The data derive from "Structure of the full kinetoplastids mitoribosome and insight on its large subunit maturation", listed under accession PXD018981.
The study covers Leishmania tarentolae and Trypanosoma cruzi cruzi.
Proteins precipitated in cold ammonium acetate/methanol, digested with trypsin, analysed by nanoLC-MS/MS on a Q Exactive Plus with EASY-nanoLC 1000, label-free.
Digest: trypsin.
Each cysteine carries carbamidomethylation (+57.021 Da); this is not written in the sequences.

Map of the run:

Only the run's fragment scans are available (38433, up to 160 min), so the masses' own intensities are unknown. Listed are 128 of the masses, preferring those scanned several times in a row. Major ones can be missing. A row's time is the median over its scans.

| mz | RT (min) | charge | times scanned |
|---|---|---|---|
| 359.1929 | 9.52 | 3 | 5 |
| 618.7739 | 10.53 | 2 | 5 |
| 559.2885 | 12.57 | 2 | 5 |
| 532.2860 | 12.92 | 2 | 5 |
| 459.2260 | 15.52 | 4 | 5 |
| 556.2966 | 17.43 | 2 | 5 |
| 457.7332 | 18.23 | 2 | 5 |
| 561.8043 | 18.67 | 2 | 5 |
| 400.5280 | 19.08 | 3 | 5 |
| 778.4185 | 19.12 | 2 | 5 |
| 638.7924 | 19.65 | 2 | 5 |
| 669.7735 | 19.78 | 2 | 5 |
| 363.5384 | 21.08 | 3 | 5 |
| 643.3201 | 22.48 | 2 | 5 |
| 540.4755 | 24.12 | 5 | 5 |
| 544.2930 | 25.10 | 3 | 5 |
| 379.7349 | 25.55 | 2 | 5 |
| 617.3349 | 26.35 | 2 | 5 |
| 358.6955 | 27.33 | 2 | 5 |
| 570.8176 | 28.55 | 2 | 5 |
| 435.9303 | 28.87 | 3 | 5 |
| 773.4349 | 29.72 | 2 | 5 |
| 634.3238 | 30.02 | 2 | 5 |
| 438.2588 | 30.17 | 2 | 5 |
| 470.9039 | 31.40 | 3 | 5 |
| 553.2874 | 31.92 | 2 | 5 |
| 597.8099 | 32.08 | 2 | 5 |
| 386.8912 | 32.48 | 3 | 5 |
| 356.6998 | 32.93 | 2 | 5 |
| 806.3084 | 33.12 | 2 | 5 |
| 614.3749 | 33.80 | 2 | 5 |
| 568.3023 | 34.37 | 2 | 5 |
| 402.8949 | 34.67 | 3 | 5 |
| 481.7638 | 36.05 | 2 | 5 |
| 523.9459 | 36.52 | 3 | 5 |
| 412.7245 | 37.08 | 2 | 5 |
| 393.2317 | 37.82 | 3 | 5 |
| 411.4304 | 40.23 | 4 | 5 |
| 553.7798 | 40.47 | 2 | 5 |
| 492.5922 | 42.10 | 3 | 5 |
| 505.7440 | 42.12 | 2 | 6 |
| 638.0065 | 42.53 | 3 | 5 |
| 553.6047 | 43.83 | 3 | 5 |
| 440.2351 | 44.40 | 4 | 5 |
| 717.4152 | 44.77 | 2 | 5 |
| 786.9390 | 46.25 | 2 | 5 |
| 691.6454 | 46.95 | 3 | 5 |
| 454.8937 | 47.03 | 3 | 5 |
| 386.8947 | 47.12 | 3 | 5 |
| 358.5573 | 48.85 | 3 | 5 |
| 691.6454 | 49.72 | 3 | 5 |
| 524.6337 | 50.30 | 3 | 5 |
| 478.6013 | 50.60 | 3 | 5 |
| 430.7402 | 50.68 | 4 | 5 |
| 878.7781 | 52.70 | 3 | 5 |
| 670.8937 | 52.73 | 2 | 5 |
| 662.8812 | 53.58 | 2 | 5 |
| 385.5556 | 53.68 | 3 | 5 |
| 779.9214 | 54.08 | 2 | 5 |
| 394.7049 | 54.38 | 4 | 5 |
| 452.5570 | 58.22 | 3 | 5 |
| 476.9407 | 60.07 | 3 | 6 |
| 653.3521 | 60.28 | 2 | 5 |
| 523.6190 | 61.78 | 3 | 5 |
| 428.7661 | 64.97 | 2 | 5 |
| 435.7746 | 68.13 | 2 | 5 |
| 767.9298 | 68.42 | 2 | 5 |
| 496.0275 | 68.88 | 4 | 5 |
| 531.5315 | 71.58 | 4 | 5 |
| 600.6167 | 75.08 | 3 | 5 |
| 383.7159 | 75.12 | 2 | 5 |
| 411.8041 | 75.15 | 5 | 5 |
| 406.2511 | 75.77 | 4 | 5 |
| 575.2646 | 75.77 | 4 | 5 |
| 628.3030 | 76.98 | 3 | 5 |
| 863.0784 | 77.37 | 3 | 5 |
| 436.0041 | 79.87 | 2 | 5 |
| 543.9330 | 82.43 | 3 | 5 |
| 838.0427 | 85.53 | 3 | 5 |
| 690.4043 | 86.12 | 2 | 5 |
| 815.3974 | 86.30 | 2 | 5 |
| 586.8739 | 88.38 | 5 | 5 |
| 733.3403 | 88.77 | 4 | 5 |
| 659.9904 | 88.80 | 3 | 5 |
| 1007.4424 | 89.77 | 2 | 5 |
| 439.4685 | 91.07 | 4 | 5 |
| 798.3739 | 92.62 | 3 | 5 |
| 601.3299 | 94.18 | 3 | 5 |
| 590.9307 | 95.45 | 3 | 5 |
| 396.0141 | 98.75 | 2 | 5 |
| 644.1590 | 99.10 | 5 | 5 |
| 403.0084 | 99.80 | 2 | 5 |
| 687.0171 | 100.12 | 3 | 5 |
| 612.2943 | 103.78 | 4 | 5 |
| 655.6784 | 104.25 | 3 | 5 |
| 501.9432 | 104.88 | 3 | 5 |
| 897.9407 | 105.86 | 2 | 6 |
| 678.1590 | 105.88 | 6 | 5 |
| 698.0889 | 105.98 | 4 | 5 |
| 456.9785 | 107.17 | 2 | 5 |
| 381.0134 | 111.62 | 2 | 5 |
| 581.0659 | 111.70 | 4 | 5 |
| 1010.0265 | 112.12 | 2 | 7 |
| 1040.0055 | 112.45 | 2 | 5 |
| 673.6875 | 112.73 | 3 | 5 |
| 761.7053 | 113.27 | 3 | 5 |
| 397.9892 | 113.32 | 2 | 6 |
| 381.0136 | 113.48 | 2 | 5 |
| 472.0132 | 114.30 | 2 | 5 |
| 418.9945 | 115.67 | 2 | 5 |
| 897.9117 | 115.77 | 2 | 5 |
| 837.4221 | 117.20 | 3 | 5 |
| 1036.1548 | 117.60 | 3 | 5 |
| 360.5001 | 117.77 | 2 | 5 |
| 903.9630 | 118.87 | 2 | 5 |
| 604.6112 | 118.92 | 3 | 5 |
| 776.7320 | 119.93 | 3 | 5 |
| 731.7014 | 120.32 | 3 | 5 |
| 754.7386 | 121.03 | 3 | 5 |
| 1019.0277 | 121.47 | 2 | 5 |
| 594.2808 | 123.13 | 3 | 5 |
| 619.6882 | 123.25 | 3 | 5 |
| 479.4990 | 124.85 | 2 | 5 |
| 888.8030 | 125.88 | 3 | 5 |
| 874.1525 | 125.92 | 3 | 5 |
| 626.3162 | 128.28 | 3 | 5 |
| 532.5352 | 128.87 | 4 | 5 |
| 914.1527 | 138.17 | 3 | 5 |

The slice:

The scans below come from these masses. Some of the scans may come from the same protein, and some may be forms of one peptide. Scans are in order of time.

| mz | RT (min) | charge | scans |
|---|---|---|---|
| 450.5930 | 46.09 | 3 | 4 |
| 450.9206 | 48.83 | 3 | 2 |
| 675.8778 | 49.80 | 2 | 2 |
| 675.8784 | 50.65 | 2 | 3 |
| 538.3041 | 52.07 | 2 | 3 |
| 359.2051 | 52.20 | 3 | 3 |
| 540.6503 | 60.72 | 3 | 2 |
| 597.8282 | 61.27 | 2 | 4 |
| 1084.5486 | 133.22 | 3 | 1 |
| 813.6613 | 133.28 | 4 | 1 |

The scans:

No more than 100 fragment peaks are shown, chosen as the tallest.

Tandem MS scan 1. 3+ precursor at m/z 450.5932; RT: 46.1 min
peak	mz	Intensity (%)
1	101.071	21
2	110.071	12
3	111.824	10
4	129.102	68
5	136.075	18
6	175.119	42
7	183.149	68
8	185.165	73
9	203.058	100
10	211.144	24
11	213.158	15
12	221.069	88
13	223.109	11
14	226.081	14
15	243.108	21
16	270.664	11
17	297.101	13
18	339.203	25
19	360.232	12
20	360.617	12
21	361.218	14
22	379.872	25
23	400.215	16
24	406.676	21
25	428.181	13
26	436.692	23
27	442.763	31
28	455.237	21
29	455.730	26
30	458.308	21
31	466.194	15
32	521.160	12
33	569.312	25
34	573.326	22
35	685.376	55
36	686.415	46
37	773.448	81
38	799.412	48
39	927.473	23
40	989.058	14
Annotation:
m/z 175.12: y(1) +R
m/z 360.23: y(3) +GK
m/z 685.38: y(6) +PNN
m/z 799.41: y(7) +N
m/z 400.22: y(7)(2+)
m/z 927.47: y(8) +Q
m/z 569.31: y(10)(2+) +PL
m/z 379.87: y(10)(3+)
m/z 213.16: b(2) +VL
m/z 455.73: y(8)-NH3(2+)
m/z 185.17: a(2)
m/z 339.20: int PLQ
m/z 101.07: immonium Q
Possible sequences: {"VLPLQNPNNGKR": "confident, 99%"}

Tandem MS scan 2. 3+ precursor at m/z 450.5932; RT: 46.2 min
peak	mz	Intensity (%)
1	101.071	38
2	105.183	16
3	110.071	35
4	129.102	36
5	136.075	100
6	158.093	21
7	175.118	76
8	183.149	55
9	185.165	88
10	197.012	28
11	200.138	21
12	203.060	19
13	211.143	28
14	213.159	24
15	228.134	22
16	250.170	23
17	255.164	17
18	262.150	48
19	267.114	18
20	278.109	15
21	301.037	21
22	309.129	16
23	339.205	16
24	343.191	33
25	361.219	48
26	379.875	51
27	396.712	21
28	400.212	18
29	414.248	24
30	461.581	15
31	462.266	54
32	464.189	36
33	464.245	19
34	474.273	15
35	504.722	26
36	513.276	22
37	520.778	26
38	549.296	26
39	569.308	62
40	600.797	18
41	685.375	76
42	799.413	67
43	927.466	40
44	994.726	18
Same precursor as scan 1 and at about the same time. Shared peaks include scan 1's b(2), y(1), y(6), y(7), y(7)(2+), y(8), y(10)(2+) and y(10)(3+).
Annotation:
m/z 175.12: y(1) +R
m/z 474.27: y(4) +NGK
m/z 685.38: y(6) +PN
m/z 343.19: y(6)(2+)
m/z 799.41: y(7) +N
m/z 400.21: y(7)(2+)
m/z 927.47: y(8) +Q
m/z 464.25: y(8)(2+)
m/z 520.78: y(9)(2+) +L
m/z 569.31: y(10)(2+) +P
m/z 379.88: y(10)(3+)
m/z 213.16: b(2) +VL
m/z 158.09: y(1)-NH3
m/z 185.17: a(2)
m/z 101.07: immonium Q
Possible sequences: {"VLPLQNPNNGKR": "confident, 99%"}

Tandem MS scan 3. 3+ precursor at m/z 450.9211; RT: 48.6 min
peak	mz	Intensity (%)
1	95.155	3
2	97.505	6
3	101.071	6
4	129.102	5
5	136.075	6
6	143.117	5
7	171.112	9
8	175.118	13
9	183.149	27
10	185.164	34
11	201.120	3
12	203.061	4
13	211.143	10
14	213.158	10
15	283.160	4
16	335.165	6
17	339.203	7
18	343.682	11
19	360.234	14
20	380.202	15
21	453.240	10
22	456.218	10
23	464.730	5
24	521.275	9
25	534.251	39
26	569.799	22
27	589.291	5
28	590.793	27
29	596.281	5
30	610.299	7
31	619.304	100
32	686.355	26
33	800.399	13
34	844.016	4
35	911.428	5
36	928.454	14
Compared with scan 1, the neutral mass is about 0.98 Da heavier. Recurring here: that scan's b(2), y(1) and y(3). Moved by the same mass, divided by the ion's charge: scan 1's y(6) to 686.36, y(7) to 800.40, y(8) to 928.45, y(10)(2+) to 569.80, y(10)(3+) to 380.20.
Annotation:
m/z 175.12: y(1) +R
m/z 360.23: y(3) +GK
m/z 686.36: y(6) +PNN[+0.9840]
m/z 343.68: y(6)(2+)
m/z 800.40: y(7) +N
m/z 928.45: y(8) +Q
m/z 464.73: y(8)(2+)
m/z 521.28: y(9)(2+) +L
m/z 569.80: y(10)(2+) +P
m/z 380.20: y(10)(3+)
m/z 213.16: b(2) +VL
m/z 335.17: y(6)-NH3(2+)
m/z 911.43: y(8)-NH3
m/z 456.22: y(8)-NH3(2+)
m/z 185.16: a(2)
m/z 339.20: int PLQ
m/z 453.24: int PLQN
m/z 101.07: immonium Q
Possible sequences: {"VLPLQNPNN[+0.9840]GKR": "probable, 90%", "VLPLQNPN[+0.9840]NGKR": "unlikely, 5%"}
These differ only in where the modification sits.

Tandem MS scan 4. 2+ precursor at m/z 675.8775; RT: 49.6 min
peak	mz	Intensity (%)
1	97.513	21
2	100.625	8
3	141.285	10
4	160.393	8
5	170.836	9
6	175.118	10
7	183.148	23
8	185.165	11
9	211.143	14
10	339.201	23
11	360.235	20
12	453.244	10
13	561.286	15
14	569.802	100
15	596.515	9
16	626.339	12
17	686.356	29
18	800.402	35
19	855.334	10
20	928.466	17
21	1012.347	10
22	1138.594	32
The same neutral mass as scan 3, in a different charge state. Recurring here: that scan's y(1), y(3), y(6), y(7), y(8) and y(10)(2+).
Annotation:
m/z 175.12: y(1) +R
m/z 360.24: y(3) +GK
m/z 686.36: y(6) +PNN[+0.9840]
m/z 800.40: y(7) +N
m/z 928.47: y(8) +Q
m/z 1138.59: y(10) +PL
m/z 569.80: y(10)(2+)
m/z 626.34: y(11)(2+) +L
m/z 561.29: y(10)-NH3(2+)
m/z 185.17: a(2)
m/z 183.15: int LP-CO
m/z 211.14: int LP
m/z 339.20: int PLQ
m/z 453.24: int PLQN
Possible sequences: {"VLPLQNPNN[+0.9840]GKR": "probable, 95%"}

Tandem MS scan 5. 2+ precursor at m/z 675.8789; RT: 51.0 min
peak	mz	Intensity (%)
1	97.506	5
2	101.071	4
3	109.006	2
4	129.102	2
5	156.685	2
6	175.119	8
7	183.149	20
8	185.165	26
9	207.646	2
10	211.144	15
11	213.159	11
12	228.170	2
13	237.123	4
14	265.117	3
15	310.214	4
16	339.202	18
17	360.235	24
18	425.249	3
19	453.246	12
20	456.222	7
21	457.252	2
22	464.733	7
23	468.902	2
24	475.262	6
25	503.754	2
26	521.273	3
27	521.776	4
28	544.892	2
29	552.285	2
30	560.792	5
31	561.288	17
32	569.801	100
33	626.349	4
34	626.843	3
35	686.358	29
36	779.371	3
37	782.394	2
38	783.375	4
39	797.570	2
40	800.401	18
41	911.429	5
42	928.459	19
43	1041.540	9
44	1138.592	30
Same neutral mass as scan 3, in a different charge state, but 2 min later. Shared peaks include scan 3's y(1), y(3), y(6), y(7), y(8), y(8)(2+), y(9)(2+) and y(10)(2+).
Annotation:
m/z 175.12: y(1) +R
m/z 360.24: y(3) +GK
m/z 475.26: y(4) +N[+0.9840]
m/z 686.36: y(6) +PN
m/z 800.40: y(7) +N
m/z 928.46: y(8) +Q
m/z 464.73: y(8)(2+)
m/z 1041.54: y(9) +L
m/z 521.27: y(9)(2+)
m/z 1138.59: y(10) +P
m/z 569.80: y(10)(2+)
m/z 626.35: y(11)(2+) +L
m/z 213.16: b(2) +VL
m/z 310.21: b(3) +P
m/z 457.25: y(4)-H2O
m/z 783.38: y(7)-NH3
m/z 911.43: y(8)-NH3
m/z 456.22: y(8)-NH3(2+)
m/z 561.29: y(10)-NH3(2+)
m/z 185.17: a(2)
m/z 183.15: int LP-CO
m/z 211.14: int LP
m/z 339.20: int PLQ
m/z 453.25: int PLQN
m/z 101.07: immonium Q
m/z 521.78: y(9)(2+) M+1
Possible sequences: {"VLPLQNPNN[+0.9840]GKR": "confident, 98%"}

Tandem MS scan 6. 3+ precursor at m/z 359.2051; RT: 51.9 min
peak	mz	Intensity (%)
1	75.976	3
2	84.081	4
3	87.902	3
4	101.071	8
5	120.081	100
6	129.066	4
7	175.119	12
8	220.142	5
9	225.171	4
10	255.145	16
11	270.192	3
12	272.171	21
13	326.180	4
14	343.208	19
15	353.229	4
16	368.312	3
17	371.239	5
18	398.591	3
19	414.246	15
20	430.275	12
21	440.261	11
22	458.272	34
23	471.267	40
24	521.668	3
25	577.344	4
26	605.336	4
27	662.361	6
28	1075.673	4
Annotation:
m/z 175.12: y(1) +R
m/z 272.17: y(2) +P
m/z 343.21: y(3) +A
m/z 414.25: y(4) +A
m/z 471.27: y(5) +G
m/z 270.19: b(2) +RL
m/z 371.24: b(3) +T
m/z 458.27: b(4) +S
m/z 605.34: b(5) +F
m/z 662.36: b(6) +G
m/z 255.15: y(2)-NH3
m/z 326.18: y(3)-NH3
m/z 353.23: b(3)-H2O
m/z 440.26: b(4)-H2O
m/z 430.28: a(4)
m/z 577.34: a(5)
m/z 101.07: int GA-CO
m/z 129.07: int GA
m/z 120.08: immonium F
Possible sequences: {"RLTSFGAAPR": "confident, 99%"}

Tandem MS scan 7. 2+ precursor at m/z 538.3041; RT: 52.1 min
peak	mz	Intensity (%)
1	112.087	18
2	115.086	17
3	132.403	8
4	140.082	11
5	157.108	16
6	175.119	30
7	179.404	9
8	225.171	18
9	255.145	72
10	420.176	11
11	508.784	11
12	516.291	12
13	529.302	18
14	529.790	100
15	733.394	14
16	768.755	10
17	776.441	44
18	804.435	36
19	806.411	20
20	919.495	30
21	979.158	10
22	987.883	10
Annotation:
m/z 175.12: y(1) +R
m/z 806.41: y(8)
m/z 919.50: y(9) +L
m/z 733.39: b(7)
m/z 804.44: b(8) +A
m/z 157.11: y(1)-H2O
m/z 255.15: y(2)-NH3
m/z 776.44: a(8)
m/z 529.30: prec-H2O(2+)
m/z 529.79: prec-NH3(2+)
m/z 112.09: immonium R-NH3
Possible sequences: {"RLTSFGAAPR": "confident, 99%"}

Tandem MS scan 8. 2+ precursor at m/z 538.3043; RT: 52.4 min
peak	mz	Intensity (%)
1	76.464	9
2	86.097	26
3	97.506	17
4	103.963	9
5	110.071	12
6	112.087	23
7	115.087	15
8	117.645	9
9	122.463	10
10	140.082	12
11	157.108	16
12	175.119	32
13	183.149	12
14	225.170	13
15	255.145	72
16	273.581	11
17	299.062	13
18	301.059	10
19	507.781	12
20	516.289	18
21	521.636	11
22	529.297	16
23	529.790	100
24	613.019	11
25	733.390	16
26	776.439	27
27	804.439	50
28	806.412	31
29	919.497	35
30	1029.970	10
The same precursor as scan 7 and at about the same time. The peaks in common include that scan's b(7), b(8), y(1), y(8) and y(9).
Annotation:
m/z 175.12: y(1) +R
m/z 806.41: y(8)
m/z 919.50: y(9) +L
m/z 733.39: b(7)
m/z 804.44: b(8) +A
m/z 157.11: y(1)-H2O
m/z 255.15: y(2)-NH3
m/z 776.44: a(8)
m/z 529.30: prec-H2O(2+)
m/z 529.79: prec-NH3(2+)
m/z 86.10: immonium L/I
m/z 112.09: immonium R-NH3
Possible sequences: {"RLTSFGAAPR": "confident, 99%"}

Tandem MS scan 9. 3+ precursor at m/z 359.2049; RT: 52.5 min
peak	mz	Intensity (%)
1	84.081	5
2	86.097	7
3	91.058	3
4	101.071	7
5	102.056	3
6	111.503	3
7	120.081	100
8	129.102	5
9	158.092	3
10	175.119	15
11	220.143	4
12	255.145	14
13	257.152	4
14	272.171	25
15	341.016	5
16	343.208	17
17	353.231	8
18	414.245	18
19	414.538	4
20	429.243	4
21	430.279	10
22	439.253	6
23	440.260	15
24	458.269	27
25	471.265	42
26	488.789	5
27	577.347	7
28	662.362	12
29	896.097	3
The same precursor as scan 6. Shared peaks include that scan's b(4), b(6), y(1), y(2), y(3), y(4) and y(5).
Annotation:
m/z 175.12: y(1) +R
m/z 272.17: y(2) +P
m/z 343.21: y(3) +A
m/z 414.25: y(4) +A
m/z 471.27: y(5) +G
m/z 458.27: b(4)
m/z 662.36: b(6) +FG
m/z 158.09: y(1)-NH3
m/z 255.15: y(2)-NH3
m/z 353.23: b(3)-H2O
m/z 440.26: b(4)-H2O
m/z 430.28: a(4)
m/z 86.10: immonium L/I
m/z 120.08: immonium F
Possible sequences: {"RLTSFGAAPR": "confident, 99%"}

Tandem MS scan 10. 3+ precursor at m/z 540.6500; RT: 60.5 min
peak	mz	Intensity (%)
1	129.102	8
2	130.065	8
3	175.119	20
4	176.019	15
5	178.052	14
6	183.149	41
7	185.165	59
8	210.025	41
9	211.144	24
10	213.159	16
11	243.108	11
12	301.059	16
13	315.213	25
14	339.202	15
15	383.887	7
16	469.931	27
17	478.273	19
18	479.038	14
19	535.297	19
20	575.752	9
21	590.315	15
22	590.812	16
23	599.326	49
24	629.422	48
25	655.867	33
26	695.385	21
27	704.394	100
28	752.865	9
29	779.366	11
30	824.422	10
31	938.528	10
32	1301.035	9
Against scan 5, the neutral mass is about 269.18 Da heavier. The peaks in common include scan 5's b(2) and y(1). Shifted by that mass, divided by the ion's charge: that scan's y(3) to 629.42 (y(5) here), y(8)(2+) to 599.33 (y(10)(2+) here), y(9)(2+) to 655.87 (y(11)(2+) here), y(10)(2+) to 704.39 (y(12)(2+) here).
Annotation:
m/z 175.12: y(1) +R
m/z 629.42: y(5)
m/z 315.21: y(5)(2+)
m/z 478.27: y(8)(2+) +PNN[+0.9840]
m/z 535.30: y(9)(2+) +N
m/z 599.33: y(10)(2+) +Q
m/z 655.87: y(11)(2+) +L
m/z 704.39: y(12)(2+) +P
m/z 469.93: y(12)(3+)
m/z 213.16: b(2) +VL
m/z 590.81: y(10)-NH3(2+)
m/z 185.17: a(2)
m/z 183.15: int LP-CO
m/z 211.14: int LP
m/z 243.11: int QN
m/z 339.20: int PLQ
Possible sequences: {"VLPLQNPNN[+0.9840]GKRIR": "confident, 98%"}

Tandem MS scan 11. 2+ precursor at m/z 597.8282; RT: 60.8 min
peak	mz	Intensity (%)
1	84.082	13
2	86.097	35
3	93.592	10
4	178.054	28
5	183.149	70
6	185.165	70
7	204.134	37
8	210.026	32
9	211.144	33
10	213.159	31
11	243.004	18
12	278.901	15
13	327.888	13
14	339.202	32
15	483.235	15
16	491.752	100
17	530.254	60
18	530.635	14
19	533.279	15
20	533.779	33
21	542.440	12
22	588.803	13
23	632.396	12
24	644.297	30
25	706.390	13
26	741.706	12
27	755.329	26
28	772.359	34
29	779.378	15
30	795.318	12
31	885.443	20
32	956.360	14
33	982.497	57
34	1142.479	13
Relative to scan 4, the neutral mass is about 156.10 Da lighter. Shifted by that mass: scan 4's y(3) to 204.13 (y(2) here), y(6) to 530.25 (y(5) here), y(7) to 644.30 (y(6) here), y(8) to 772.36 (y(7) here), y(10) to 982.50 (y(9) here).
Annotation:
m/z 204.13: y(2) +GK
m/z 530.25: y(5) +PNN[+0.9840]
m/z 644.30: y(6) +N
m/z 772.36: y(7) +Q
m/z 885.44: y(8) +L
m/z 982.50: y(9) +P
m/z 491.75: y(9)(2+)
m/z 213.16: b(2) +VL
m/z 755.33: y(7)-NH3
m/z 483.24: y(9)-NH3(2+)
m/z 185.17: a(2)
m/z 183.15: int LP-CO
m/z 211.14: int LP
m/z 339.20: int PLQ
m/z 84.08: immonium K-NH3
m/z 86.10: immonium L/I
Possible sequences: {"VLPLQNPNN[+0.9840]GK": "confident, 98%"}

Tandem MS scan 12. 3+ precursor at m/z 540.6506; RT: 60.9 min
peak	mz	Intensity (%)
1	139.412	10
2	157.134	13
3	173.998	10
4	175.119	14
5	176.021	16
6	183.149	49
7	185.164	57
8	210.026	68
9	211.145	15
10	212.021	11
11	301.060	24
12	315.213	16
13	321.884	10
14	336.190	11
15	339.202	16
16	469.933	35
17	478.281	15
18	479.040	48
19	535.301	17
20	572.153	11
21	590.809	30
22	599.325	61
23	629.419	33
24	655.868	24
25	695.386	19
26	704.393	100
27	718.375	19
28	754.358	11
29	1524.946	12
The same precursor as scan 10 and at about the same time. Shared peaks include scan 10's y(1), y(5), y(5)(2+), y(9)(2+), y(10)(2+), y(11)(2+), y(12)(2+) and y(12)(3+).
Annotation:
m/z 175.12: y(1) +R
m/z 629.42: y(5)
m/z 315.21: y(5)(2+)
m/z 535.30: y(9)(2+)
m/z 599.33: y(10)(2+) +Q
m/z 655.87: y(11)(2+) +L
m/z 704.39: y(12)(2+) +P
m/z 469.93: y(12)(3+)
m/z 590.81: y(10)-NH3(2+)
m/z 185.16: a(2)
m/z 183.15: int LP-CO
m/z 211.15: int LP
m/z 339.20: int PLQ
Possible sequences: {"VLPLQNPNN[+0.9840]GKRIR": "probable, 95%"}

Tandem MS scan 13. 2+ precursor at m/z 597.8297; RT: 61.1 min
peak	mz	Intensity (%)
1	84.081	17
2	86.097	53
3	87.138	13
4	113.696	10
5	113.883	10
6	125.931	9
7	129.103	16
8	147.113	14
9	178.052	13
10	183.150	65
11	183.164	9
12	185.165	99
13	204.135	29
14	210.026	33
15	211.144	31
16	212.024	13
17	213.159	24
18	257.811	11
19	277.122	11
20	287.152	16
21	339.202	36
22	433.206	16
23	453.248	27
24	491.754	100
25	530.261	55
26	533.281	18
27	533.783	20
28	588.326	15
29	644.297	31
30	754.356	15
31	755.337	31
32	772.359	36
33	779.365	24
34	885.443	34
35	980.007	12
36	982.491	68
Same precursor as scan 11 and at about the same time. Recurring here: that scan's b(2), y(2), y(5), y(6), y(7), y(8), y(9) and y(9)(2+).
Annotation:
m/z 147.11: y(1) +K
m/z 204.14: y(2) +G
m/z 433.21: y(4) +NN[+0.9840]
m/z 530.26: y(5) +P
m/z 644.30: y(6) +N
m/z 772.36: y(7) +Q
m/z 885.44: y(8) +L
m/z 982.49: y(9) +P
m/z 491.75: y(9)(2+)
m/z 213.16: b(2) +VL
m/z 129.10: y(1)-H2O
m/z 755.34: y(7)-NH3
m/z 185.17: a(2)
m/z 183.15: int LP-CO
m/z 211.14: int LP
m/z 339.20: int PLQ
m/z 453.25: int PLQN
m/z 84.08: immonium K-NH3
m/z 86.10: immonium L/I
Possible sequences: {"VLPLQNPNN[+0.9840]GK": "probable, 90%", "VLPLQNPN[+0.9840]NGK": "unlikely, 5%"}
These differ only in where the modification sits.

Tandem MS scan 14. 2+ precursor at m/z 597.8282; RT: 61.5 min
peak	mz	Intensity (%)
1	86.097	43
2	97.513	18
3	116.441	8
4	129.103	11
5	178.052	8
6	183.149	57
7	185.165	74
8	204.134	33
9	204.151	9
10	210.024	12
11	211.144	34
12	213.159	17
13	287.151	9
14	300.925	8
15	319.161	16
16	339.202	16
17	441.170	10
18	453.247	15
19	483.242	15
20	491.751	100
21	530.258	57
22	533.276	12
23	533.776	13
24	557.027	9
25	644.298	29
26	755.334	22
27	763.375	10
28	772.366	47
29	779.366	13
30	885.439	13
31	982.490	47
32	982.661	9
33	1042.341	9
Same precursor as scan 11. Shared peaks include scan 11's b(2), y(2), y(5), y(6), y(7), y(8), y(9) and y(9)(2+).
Annotation:
m/z 204.13: y(2) +GK
m/z 319.16: y(3) +N[+0.9840]
m/z 530.26: y(5) +PN
m/z 644.30: y(6) +N
m/z 772.37: y(7) +Q
m/z 885.44: y(8) +L
m/z 982.49: y(9) +P
m/z 491.75: y(9)(2+)
m/z 213.16: b(2) +VL
m/z 129.10: y(1)-H2O
m/z 755.33: y(7)-NH3
m/z 483.24: y(9)-NH3(2+)
m/z 185.17: a(2)
m/z 183.15: int LP-CO
m/z 211.14: int LP
m/z 339.20: int PLQ
m/z 441.17: int NPNN[+0.9840]
m/z 453.25: int PLQN
m/z 86.10: immonium L/I
Possible sequences: {"VLPLQNPNN[+0.9840]GK": "confident, 98%"}

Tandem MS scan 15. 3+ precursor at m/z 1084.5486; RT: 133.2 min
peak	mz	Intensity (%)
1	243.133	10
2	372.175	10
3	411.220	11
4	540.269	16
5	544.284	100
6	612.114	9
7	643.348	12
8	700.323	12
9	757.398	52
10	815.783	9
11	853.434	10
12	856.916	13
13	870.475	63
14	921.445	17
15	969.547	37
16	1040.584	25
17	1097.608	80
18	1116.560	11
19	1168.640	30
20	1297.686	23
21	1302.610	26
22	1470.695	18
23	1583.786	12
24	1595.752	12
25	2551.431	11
Annotation:
m/z 544.28: y(6)
m/z 643.35: y(7) +V
m/z 757.40: y(8) +N
m/z 870.48: y(9) +L
m/z 969.55: y(10) +V
m/z 1040.58: y(11) +A
m/z 1097.61: y(12) +G
m/z 1168.64: y(13) +A
m/z 1297.69: y(14) +E
m/z 1302.61: b(12)
m/z 700.32: b(13)(2+) +P
m/z 1470.70: b(14) +A
m/z 1583.79: b(15) +I
m/z 856.92: b(16)(2+) +E
m/z 921.45: b(17)(2+) +E
m/z 243.13: int IE
m/z 372.18: int IEE
m/z 411.22: int PAIE
m/z 540.27: int PAIEE
Possible sequences: {"LGCSVDDLKEANPAIEELEAGAVLNVPGGASR": "probable, 90%"}

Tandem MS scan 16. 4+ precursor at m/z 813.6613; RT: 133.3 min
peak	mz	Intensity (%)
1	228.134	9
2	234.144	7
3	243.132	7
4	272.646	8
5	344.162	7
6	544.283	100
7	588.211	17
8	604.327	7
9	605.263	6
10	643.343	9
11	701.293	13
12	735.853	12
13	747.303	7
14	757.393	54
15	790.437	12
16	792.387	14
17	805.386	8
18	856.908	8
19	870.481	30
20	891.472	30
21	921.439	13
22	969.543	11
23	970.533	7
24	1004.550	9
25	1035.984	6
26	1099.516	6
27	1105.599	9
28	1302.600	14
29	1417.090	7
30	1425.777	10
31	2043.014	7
The same neutral mass as scan 15, in a different charge state and at about the same time. Shared peaks include that scan's b(12), b(16)(2+), b(17)(2+), y(6), y(7), y(8), y(9) and y(10).
Annotation:
m/z 544.28: y(6)
m/z 272.65: y(6)(2+)
m/z 643.34: y(7) +V
m/z 757.39: y(8) +N
m/z 870.48: y(9) +L
m/z 969.54: y(10) +V
m/z 891.47: y(18)(2+)
m/z 747.30: b(7)
m/z 1302.60: b(12)
m/z 735.85: b(14)(2+) +PA
m/z 792.39: b(15)(2+) +I
m/z 856.91: b(16)(2+) +E
m/z 921.44: b(17)(2+) +E
m/z 1099.52: b(10)-H2O
m/z 228.13: int LN
m/z 243.13: int IE
Possible sequences: {"LGCSVDDLKEANPAIEELEAGAVLNVPGGASR": "probable, 90%"}

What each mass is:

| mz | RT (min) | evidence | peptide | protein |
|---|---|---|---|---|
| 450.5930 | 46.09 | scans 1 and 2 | VLPLQNPNNGKR | LysM domain-containing protein (Q4DEM5) |
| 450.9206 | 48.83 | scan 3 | VLPLQNPNN[+0.9840]GKR (site uncertain) | LysM domain-containing protein (Q4DEM5) |
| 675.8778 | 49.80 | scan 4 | VLPLQNPNN[+0.9840]GKR | LysM domain-containing protein (Q4DEM5) |
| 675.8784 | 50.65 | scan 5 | VLPLQNPNN[+0.9840]GKR | LysM domain-containing protein (Q4DEM5) |
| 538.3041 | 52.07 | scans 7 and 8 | RLTSFGAAPR | LysM domain-containing protein (Q4DEM5) |
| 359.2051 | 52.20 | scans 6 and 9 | RLTSFGAAPR | LysM domain-containing protein (Q4DEM5) |
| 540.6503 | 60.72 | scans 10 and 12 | VLPLQNPNN[+0.9840]GKRIR | LysM domain-containing protein (Q4DEM5) |
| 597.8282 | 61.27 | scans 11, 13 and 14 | VLPLQNPNN[+0.9840]GK | LysM domain-containing protein (Q4DEM5) |
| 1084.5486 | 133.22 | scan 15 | LGCSVDDLKEANPAIEELEAGAVLNVPGGASR | LysM domain-containing protein (Q4DEM5) |
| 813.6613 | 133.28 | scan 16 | LGCSVDDLKEANPAIEELEAGAVLNVPGGASR | LysM domain-containing protein (Q4DEM5) |

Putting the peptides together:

- Scans 1, 2, 3, 4, 5, 6, 7, 8, 9, 10, 11, 12, 13, 14, 15 and 16: 5 peptides of LysM domain-containing protein (Tc00.1047053507941.10, Q4DEM5, Trypanosoma cruzi). These scans cover residues 498-553 of its 818 residues.